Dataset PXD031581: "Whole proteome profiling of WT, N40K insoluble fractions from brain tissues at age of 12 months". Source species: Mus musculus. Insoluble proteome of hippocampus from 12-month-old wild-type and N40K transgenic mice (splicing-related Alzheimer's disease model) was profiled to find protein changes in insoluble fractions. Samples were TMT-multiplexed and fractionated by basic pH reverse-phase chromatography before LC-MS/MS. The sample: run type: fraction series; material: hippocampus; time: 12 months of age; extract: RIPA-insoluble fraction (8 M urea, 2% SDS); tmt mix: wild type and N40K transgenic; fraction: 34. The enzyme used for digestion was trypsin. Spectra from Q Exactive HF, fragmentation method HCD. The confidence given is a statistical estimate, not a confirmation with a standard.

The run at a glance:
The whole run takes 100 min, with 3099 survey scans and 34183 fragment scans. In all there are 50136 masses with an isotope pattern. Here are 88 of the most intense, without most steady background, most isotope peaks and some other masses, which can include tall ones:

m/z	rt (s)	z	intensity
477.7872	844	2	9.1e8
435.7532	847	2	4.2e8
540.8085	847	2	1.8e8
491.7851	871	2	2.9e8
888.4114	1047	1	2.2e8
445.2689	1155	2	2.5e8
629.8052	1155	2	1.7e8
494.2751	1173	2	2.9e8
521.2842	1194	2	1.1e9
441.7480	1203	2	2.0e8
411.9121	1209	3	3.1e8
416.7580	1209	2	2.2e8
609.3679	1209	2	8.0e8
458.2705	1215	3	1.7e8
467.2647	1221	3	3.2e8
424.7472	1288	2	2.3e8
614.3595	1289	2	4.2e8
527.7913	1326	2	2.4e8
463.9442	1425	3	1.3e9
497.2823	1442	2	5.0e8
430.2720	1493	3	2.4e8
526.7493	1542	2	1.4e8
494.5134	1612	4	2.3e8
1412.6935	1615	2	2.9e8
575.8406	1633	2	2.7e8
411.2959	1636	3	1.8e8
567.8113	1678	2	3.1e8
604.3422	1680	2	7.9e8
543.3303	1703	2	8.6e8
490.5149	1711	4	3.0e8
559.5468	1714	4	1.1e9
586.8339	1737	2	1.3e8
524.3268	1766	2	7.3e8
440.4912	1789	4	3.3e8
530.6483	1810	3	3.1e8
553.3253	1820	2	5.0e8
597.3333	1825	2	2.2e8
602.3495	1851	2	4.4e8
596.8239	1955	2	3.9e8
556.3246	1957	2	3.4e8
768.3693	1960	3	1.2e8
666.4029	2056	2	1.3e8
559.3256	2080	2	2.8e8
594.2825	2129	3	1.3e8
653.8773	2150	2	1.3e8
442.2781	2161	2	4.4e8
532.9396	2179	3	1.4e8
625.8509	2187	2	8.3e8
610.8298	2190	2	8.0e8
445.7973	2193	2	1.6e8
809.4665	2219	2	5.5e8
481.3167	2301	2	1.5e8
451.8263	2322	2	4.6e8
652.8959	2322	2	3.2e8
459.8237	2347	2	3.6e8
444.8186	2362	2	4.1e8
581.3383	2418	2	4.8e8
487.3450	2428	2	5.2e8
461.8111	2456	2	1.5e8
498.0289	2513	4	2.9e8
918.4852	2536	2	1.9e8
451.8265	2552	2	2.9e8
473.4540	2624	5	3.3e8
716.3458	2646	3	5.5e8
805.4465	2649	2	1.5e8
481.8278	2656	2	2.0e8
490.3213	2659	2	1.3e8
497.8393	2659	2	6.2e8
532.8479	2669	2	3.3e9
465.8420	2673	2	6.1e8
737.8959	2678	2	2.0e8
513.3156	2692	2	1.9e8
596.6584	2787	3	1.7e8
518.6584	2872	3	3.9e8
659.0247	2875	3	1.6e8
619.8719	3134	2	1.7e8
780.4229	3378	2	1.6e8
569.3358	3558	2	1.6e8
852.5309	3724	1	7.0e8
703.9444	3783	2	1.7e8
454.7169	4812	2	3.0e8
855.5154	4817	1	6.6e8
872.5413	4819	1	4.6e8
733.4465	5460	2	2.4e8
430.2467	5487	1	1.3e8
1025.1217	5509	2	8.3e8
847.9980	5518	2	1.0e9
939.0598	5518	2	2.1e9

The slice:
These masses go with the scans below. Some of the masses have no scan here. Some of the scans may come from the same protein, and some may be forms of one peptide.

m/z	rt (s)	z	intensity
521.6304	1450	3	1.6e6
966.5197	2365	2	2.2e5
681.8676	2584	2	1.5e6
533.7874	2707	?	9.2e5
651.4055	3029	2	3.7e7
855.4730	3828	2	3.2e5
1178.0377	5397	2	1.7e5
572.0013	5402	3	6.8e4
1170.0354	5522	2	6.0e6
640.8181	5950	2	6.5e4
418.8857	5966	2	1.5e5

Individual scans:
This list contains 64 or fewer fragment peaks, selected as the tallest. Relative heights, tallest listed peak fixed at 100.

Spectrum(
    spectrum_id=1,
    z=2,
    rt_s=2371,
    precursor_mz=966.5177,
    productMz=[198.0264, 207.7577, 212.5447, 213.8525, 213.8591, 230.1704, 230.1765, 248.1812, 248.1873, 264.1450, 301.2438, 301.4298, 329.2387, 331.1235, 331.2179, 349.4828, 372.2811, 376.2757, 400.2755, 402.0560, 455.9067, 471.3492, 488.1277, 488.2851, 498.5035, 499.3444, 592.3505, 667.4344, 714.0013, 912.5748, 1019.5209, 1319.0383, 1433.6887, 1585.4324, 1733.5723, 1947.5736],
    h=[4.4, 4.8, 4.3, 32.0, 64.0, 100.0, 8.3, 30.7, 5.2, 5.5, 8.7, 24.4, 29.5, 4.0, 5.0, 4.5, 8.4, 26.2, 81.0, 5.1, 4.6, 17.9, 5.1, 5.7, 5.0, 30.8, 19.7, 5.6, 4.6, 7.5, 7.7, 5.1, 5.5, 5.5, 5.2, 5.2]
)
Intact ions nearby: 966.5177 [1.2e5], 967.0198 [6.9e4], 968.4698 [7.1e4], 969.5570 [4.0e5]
Proposed peptide: [TMT6plex]-VAVPTESPGTGDSEK[TMT6plex] 0.70 / none of these 0.30
From: Ubiquitin carboxyl-terminal hydrolase 38 (Usp38, Q8BW70), if the peptide is right
Labelled peaks: 230.1704 [whole tag], 301.2438 [a1], 329.2387 [b1], 331.1235 [internal GTGD], 372.2811 [a2], 376.2757 [y1], 400.2755 [b2], 471.3492 [a3], 499.3444 [b3], 592.3505 [y3], 1019.5209 [y8], 1433.6887 [y12]

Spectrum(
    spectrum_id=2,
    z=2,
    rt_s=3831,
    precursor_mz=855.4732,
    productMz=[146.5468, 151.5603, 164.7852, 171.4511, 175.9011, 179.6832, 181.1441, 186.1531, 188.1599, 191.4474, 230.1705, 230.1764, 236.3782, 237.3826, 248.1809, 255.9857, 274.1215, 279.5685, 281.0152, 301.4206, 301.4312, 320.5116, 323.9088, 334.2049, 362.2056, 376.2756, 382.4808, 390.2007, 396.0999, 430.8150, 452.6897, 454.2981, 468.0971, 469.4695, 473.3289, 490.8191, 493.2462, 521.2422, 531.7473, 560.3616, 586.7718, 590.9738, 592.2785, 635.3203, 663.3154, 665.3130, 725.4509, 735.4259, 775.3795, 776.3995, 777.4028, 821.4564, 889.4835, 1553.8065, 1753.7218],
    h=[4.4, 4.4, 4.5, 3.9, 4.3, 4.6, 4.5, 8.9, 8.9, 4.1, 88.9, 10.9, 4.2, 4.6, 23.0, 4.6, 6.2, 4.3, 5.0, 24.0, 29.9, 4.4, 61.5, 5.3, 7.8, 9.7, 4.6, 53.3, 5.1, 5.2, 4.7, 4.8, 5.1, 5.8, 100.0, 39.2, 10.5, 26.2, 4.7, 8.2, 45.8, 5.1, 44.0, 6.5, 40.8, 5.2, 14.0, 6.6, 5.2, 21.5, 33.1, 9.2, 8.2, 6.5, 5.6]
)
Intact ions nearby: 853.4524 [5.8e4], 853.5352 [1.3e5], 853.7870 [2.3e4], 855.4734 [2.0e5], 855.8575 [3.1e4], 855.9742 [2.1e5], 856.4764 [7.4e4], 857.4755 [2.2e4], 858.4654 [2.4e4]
Proposed peptide: [TMT6plex]-C[Carbamidomethyl]MAALLSSSSPK[TMT6plex] 0.99
From: TNF receptor-associated factor 3 (Traf3, Q60803)
Labelled peaks: 230.1705 [whole tag], 274.1215 [internal MAA], 362.2056 [a1], 376.2756 [y1], 390.2007 [b1], 473.3289 [y2], 493.2462 [a2], 521.2422 [b2], 560.3616 [y3], 592.2785 [b3], 635.3203 [a4], 663.3154 [b4], 776.3995 [b5], 821.4564 [y6], 889.4835 [b6]

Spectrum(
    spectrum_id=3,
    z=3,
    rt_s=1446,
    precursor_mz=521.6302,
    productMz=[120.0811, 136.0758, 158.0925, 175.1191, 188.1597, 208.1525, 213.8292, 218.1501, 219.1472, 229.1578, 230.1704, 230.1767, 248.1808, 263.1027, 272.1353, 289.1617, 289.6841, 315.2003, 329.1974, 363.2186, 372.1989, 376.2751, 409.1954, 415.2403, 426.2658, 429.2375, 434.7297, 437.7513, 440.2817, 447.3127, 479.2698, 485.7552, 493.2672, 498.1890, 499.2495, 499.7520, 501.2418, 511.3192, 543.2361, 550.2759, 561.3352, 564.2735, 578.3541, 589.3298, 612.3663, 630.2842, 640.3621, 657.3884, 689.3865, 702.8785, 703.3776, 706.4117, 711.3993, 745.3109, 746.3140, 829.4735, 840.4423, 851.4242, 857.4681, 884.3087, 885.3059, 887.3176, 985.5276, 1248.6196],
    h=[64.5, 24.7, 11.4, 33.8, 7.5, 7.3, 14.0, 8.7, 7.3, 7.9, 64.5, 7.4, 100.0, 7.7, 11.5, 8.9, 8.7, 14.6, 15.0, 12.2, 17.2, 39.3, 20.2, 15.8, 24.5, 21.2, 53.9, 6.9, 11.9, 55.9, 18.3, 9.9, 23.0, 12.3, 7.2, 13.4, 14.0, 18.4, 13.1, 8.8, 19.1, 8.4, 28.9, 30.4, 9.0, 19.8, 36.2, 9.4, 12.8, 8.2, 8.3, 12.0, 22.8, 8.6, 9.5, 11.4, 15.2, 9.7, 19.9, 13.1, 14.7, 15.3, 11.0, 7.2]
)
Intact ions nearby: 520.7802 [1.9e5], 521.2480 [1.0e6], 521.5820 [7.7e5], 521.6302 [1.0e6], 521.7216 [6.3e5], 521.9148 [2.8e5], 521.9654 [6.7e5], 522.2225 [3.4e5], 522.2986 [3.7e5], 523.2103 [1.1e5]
Proposed peptide: [TMT6plex]-ARAEAEQMAK[TMT6plex] 0.99
From: Flotillin-1 (Flot1, O08917)
Labelled peaks: 229.1578 [b2 2+], 230.1704 [whole tag], 329.1974 [b4 2+], 376.2751 [y1], 429.2375 [b6 2+], 440.2817 [b2-NH3], 447.3127 [y2], 493.2672 [b7 2+], 511.3192 [b3-NH3], 550.2759 [b8-NH3 2+], 578.3541 [y3], 640.3621 [b4-NH3], 657.3884 [b4], 689.3865 [y4-NH3], 706.4117 [y4], 711.3993 [b5-NH3], 829.4735 [a6], 840.4423 [b6-NH3], 857.4681 [b6], 985.5276 [b7]

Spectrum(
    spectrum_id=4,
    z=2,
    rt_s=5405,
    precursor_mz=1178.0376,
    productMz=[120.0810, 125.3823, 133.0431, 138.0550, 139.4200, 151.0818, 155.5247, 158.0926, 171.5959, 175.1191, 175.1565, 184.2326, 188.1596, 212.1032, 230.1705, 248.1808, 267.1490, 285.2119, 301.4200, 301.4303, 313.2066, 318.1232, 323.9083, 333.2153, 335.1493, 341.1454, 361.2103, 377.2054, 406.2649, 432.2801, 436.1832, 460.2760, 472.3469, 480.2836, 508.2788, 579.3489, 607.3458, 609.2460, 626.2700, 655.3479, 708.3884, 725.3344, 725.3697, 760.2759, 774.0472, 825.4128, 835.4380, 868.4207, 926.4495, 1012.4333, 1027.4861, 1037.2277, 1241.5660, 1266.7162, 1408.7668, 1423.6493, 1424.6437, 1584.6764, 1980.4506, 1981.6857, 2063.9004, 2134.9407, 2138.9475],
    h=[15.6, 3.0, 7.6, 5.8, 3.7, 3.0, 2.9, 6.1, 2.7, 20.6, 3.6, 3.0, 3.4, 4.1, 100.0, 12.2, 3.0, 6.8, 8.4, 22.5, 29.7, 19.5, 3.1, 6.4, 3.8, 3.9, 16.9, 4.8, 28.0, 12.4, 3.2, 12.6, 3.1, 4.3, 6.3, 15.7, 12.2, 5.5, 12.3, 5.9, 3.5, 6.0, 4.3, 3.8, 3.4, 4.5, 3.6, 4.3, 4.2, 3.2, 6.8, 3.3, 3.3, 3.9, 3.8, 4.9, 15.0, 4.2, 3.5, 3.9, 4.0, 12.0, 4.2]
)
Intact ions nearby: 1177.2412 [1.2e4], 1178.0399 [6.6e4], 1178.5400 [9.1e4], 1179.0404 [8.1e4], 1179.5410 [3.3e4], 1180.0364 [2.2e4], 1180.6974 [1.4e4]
Proposed peptide: [TMT6plex]-MFFTC[Carbamidomethyl]GPNEAM[Oxidation]VVSGFC[Carbamidomethyl]R 0.90
From: Flotillin-1 (Flot1, O08917)
Labelled peaks: 120.0810 [F immonium], 133.0431 [C(cam) immonium], 158.0926 [y1-NH3], 175.1191 [y1], 230.1705 [whole tag], 318.1232 [y2-NH3], 333.2153 [a1], 335.1493 [y2], 341.1454 [internal PNE], 361.2103 [b1], 480.2836 [a2], 508.2788 [b2], 609.2460 [y5-NH3], 626.2700 [y5], 655.3479 [b3], 725.3344 [y6]

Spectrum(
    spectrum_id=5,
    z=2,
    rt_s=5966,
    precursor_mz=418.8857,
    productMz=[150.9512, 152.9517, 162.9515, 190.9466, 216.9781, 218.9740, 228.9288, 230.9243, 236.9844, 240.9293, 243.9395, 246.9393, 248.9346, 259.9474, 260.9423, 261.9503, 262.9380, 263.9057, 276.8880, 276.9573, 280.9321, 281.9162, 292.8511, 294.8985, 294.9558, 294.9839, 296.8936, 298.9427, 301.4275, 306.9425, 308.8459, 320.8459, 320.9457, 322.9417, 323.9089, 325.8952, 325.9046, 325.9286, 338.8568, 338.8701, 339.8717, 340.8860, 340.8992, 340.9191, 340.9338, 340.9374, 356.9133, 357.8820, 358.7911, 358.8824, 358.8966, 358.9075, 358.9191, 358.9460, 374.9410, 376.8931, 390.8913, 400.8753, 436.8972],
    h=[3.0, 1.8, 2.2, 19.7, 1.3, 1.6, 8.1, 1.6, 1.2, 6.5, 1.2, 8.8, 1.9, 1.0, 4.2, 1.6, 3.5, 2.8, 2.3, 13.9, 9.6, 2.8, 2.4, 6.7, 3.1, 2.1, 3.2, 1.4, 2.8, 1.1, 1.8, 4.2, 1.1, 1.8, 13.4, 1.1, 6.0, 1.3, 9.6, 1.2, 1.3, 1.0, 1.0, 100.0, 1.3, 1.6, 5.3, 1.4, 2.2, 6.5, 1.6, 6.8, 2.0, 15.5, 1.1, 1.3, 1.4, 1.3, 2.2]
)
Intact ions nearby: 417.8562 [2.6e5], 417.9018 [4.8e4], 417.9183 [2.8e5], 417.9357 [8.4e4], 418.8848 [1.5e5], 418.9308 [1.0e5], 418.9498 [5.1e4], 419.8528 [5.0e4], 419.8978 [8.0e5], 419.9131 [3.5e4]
Proposed peptide: none found

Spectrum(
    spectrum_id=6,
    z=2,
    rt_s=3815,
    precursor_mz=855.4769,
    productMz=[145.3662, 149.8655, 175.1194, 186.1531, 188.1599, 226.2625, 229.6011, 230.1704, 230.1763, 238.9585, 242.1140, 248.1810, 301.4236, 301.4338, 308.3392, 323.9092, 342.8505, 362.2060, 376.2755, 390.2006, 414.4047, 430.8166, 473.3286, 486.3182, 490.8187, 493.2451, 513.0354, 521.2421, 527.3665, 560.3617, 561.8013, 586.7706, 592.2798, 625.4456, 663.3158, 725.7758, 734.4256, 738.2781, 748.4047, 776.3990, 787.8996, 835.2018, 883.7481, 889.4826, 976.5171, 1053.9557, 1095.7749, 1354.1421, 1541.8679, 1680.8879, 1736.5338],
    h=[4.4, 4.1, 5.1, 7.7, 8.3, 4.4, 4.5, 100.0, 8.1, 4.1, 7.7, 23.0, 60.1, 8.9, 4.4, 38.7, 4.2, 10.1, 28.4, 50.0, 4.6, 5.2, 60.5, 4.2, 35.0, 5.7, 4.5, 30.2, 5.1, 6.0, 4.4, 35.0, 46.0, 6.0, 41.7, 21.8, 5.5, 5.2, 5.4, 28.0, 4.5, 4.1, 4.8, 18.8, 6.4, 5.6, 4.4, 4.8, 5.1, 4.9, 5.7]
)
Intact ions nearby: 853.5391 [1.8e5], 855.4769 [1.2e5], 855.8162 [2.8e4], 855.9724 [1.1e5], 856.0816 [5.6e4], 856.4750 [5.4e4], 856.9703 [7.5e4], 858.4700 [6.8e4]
Same precursor as scan 2 and at about the same time. The peaks in common include scan 2's b2, b3, b4, b5, b6, y1, y2 and y3.
Proposed peptide: [TMT6plex]-C[Carbamidomethyl]MAALLSSSSPK[TMT6plex] 0.99
From: TNF receptor-associated factor 3 (Traf3, Q60803)
Labelled peaks: 230.1704 [whole tag], 362.2060 [a1], 376.2755 [y1], 390.2006 [b1], 473.3286 [y2], 493.2451 [a2], 521.2421 [b2], 560.3617 [y3], 592.2798 [b3], 663.3158 [b4], 734.4256 [y5], 748.4047 [a5], 776.3990 [b5], 889.4826 [b6], 976.5171 [b7]

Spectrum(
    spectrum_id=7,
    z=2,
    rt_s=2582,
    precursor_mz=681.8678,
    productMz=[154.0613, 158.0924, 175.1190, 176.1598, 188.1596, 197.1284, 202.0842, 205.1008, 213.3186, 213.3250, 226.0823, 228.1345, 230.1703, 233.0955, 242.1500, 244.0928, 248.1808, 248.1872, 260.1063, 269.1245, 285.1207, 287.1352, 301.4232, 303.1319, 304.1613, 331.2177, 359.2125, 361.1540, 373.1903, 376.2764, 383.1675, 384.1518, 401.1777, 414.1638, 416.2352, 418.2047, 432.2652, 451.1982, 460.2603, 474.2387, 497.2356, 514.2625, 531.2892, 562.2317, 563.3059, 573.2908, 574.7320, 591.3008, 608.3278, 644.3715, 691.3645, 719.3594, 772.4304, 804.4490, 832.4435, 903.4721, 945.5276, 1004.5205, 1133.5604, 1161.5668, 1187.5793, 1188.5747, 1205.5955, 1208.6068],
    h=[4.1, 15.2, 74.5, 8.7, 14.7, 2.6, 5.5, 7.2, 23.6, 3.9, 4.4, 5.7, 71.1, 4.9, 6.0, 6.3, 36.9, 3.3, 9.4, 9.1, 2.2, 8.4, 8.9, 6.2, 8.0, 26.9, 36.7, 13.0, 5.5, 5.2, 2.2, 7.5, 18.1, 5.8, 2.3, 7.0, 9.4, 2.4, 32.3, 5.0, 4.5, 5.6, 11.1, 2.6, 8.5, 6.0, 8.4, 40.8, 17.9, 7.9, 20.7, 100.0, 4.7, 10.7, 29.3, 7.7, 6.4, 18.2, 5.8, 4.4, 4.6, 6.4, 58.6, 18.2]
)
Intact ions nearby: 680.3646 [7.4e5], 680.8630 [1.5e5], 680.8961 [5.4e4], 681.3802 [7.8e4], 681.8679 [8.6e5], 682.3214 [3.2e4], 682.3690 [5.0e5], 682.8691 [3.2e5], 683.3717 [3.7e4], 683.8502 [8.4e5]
Proposed peptide: [TMT6plex]-ETMQILNER 0.99
From: Keratin, type I cytoskeletal 39 (Krt39, Q6IFX4) (or a close relative), a common contaminant
Labelled peaks: 158.0924 [y1-NH3], 175.1190 [y1], 205.1008 [internal TM-CO], 226.0823 [internal NE-H2O], 228.1345 [internal LN], 230.1703 [whole tag], 233.0955 [internal TM], 242.1500 [internal QI], 244.0928 [internal NE], 260.1063 [internal MQ], 287.1352 [y2-NH3], 304.1613 [y2], 331.2177 [a1], 359.2125 [b1], 361.1540 [internal TMQ], 373.1903 [internal MQI], 401.1777 [y3-NH3], 418.2047 [y3], 432.2652 [a2], 460.2603 [b2], 474.2387 [internal TMQI], 514.2625 [y4-NH3], 531.2892 [y4], 563.3059 [a3], 573.2908 [b3-H2O], 591.3008 [b3], 644.3715 [y5], 691.3645 [a4], 719.3594 [b4], 772.4304 [y6], 804.4490 [a5], 832.4435 [b5], 903.4721 [y7], 945.5276 [b6], 1004.5205 [y8]

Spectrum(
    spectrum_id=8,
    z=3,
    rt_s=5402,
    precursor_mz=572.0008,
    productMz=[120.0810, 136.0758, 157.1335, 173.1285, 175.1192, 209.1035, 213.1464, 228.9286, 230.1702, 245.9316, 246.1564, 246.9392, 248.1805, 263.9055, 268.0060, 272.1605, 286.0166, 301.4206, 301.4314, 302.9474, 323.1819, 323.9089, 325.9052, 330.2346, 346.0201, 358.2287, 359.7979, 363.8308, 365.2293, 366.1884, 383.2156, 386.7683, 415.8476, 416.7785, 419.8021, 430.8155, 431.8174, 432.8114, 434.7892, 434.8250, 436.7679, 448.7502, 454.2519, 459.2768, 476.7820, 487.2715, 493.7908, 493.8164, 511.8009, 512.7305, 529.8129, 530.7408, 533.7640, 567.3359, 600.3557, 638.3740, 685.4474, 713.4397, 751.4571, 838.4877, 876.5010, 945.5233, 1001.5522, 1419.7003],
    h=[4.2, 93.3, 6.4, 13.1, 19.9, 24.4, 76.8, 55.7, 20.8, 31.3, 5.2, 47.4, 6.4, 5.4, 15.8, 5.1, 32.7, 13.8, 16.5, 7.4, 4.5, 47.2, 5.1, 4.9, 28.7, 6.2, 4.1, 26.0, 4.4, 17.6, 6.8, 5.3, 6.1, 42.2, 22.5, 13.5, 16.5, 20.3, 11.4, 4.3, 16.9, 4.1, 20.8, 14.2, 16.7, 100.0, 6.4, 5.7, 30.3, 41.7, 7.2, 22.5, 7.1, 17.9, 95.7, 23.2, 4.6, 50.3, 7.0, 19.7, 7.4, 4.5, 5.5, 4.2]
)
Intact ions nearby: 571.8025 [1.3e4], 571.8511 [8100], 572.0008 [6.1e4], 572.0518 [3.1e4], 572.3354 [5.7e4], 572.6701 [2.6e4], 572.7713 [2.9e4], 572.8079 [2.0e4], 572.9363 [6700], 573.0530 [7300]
Proposed peptide: [TMT6plex]-GAEILYSLALAHAR 0.99
From: Alpha-mannosidase 2x (Man2a2, Q8BRK9)
Labelled peaks: 136.0758 [Y immonium], 175.1192 [y1], 230.1702 [whole tag], 246.1564 [y2], 272.1605 [internal SLA], 330.2346 [a2], 358.2287 [b2], 366.1884 [y3-NH3], 383.2156 [y3], 454.2519 [y4], 459.2768 [a3], 487.2715 [b3], 567.3359 [y5], 600.3557 [b4], 638.3740 [y6], 685.4474 [a5], 713.4397 [b5], 751.4571 [y7], 838.4877 [y8], 876.5010 [b6], 945.5233 [b7-H2O], 1001.5522 [y9]

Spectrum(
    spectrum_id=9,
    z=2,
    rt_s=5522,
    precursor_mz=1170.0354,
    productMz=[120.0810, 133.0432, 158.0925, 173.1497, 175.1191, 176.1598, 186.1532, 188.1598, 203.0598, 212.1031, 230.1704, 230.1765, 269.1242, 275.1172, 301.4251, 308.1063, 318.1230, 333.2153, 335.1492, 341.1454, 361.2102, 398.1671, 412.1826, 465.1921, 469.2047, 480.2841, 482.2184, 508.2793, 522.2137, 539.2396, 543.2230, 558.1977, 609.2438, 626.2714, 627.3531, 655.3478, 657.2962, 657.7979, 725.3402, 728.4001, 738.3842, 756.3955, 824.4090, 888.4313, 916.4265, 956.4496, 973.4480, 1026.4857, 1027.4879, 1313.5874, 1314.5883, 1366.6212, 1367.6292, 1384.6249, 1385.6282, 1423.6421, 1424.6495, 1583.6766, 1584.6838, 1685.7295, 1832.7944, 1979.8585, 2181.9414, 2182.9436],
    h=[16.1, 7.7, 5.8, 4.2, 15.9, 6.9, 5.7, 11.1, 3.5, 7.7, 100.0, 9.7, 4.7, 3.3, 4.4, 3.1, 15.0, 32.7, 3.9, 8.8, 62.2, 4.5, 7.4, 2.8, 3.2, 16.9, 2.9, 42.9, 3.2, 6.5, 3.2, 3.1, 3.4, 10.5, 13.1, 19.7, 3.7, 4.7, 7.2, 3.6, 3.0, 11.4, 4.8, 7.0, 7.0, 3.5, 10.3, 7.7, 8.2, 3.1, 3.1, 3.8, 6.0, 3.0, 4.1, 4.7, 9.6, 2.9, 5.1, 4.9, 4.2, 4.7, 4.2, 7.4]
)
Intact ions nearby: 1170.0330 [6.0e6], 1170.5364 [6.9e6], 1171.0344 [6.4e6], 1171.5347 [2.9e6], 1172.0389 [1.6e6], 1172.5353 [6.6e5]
Relative to scan 4, this peptide measures about 16.00 Da lighter. The peaks in common include scan 4's b1, b2, b3, y1, y2, y5 and y6.
Proposed peptide: [TMT6plex]-MFFTC[Carbamidomethyl]GPNEAMVVSGFC[Carbamidomethyl]R 0.99
From: Flotillin-1 (Flot1, O08917)
Labelled peaks: 120.0810 [F immonium], 133.0432 [C(cam) immonium], 158.0925 [y1-NH3], 175.1191 [y1], 212.1031 [internal PN], 230.1704 [whole tag], 269.1242 [internal GPN], 308.1063 [internal FC[Carbamidomethyl]], 318.1230 [y2-NH3], 333.2153 [a1], 335.1492 [y2], 341.1454 [internal PNE], 361.2102 [b1], 398.1671 [internal GPNE], 412.1826 [internal PNEA], 465.1921 [y3-NH3], 480.2841 [a2], 482.2184 [y3], 508.2793 [b2], 522.2137 [y4-NH3], 539.2396 [y4], 543.2230 [internal PNEAM], 609.2438 [y5-NH3], 626.2714 [y5], 627.3531 [a3], 655.3478 [b3], 725.3402 [y6], 728.4001 [a4], 738.3842 [b4-H2O], 756.3955 [b4], 824.4090 [y7], 888.4313 [a5], 916.4265 [b5], 973.4480 [b6], 1026.4857 [y9], 1027.4879 [y9 13C], 1313.5874 [b9], 1314.5883 [b9 13C], 1366.6212 [y12], 1367.6292 [y12 13C], 1384.6249 [b10], 1385.6282 [b10 13C], 1423.6421 [y13], 1583.6766 [y14], 1584.6838 [y14 13C]

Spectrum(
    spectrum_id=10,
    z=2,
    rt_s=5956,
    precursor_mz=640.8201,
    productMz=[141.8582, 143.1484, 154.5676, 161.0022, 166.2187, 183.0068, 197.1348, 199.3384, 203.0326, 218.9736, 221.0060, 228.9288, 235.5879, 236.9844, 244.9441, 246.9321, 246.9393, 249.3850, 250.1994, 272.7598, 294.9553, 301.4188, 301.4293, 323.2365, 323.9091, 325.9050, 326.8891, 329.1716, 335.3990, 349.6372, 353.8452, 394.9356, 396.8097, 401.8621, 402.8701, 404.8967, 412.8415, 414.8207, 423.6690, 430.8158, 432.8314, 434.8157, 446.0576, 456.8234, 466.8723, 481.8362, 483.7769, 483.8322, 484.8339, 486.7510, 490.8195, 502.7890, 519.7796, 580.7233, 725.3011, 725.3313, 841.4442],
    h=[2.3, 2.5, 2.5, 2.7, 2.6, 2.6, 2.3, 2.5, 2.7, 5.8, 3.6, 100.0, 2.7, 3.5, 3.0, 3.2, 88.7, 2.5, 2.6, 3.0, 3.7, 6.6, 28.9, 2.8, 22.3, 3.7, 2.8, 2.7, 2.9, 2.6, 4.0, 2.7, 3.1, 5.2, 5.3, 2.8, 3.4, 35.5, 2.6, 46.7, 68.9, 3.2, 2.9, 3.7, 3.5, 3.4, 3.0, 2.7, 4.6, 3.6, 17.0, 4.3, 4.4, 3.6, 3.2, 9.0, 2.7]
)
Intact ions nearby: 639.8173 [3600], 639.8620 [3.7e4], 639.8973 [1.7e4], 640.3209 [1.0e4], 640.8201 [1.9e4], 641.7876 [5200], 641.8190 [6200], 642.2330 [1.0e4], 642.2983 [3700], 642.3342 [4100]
Proposed peptide: no peptide assigned

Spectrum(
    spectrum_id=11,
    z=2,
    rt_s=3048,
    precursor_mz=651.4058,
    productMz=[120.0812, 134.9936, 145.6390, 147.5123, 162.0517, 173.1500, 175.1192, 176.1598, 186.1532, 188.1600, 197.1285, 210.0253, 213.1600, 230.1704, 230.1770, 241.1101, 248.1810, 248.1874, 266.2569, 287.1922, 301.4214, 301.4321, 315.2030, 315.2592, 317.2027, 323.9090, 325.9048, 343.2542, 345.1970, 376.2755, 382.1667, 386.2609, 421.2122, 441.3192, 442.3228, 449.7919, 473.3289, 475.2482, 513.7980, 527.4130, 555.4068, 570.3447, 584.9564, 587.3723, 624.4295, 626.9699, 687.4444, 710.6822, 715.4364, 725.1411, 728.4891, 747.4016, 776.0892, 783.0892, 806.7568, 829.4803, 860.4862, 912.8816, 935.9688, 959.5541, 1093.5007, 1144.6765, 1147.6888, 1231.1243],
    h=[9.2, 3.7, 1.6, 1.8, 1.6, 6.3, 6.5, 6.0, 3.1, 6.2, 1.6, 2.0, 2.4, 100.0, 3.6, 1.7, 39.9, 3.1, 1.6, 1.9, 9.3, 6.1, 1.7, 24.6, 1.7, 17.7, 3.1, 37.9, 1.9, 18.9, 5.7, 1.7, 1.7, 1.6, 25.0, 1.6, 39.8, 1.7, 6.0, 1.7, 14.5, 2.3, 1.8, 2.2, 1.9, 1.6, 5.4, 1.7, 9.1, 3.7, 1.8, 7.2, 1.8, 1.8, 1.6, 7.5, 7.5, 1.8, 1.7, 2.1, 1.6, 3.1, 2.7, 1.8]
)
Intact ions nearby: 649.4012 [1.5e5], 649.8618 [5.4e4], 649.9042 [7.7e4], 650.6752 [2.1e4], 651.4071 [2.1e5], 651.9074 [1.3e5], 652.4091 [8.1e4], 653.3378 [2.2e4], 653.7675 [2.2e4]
Proposed peptide: [TMT6plex]-LVLC[Carbamidomethyl]NPK[TMT6plex] 0.99
From: TNF receptor-associated factor 3 (Traf3, Q60803)
Labelled peaks: 230.1704 [whole tag], 315.2592 [a1], 343.2542 [b1], 376.2755 [y1], 442.3228 [b2], 473.3289 [y2], 527.4130 [a3], 555.4068 [b3], 570.3447 [y3-NH3], 587.3723 [y3], 687.4444 [a4], 715.4364 [b4], 747.4016 [y4], 829.4803 [b5], 860.4862 [y5], 959.5541 [y6]

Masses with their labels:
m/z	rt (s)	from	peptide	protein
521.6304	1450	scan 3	[TMT6plex]-ARAEAEQMAK[TMT6plex]	Flot1
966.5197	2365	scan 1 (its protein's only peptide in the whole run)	[TMT6plex]-VAVPTESPGTGDSEK[TMT6plex] (uncertain)	Usp38, if the peptide is right (rests on one peptide)
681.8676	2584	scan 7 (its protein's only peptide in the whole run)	[TMT6plex]-ETMQILNER	Krt39 (or a close relative), a contaminant (rests on one peptide)
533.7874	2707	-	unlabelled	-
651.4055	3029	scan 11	[TMT6plex]-LVLC[Carbamidomethyl]NPK[TMT6plex]	Traf3
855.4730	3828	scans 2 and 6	[TMT6plex]-C[Carbamidomethyl]MAALLSSSSPK[TMT6plex]	Traf3
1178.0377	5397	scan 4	[TMT6plex]-MFFTC[Carbamidomethyl]GPNEAM[Oxidation]VVSGFC[Carbamidomethyl]R	Flot1
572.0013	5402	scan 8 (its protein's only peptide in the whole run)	[TMT6plex]-GAEILYSLALAHAR	Man2a2 (rests on one peptide)
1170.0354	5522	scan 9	[TMT6plex]-MFFTC[Carbamidomethyl]GPNEAMVVSGFC[Carbamidomethyl]R	Flot1
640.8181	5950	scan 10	unlabelled	-
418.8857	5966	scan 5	unlabelled	-

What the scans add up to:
- Scans 2, 6 and 11: 2 peptides of TNF receptor-associated factor 3 (Traf3, Q60803). These scans cover residues 57-63 and 75-86 of its 567 residues.
- Scans 3, 4 and 9: 2 peptides of Flotillin-1 (Flot1, O08917). These scans cover residues 1-18 and 331-340 of its 428 residues.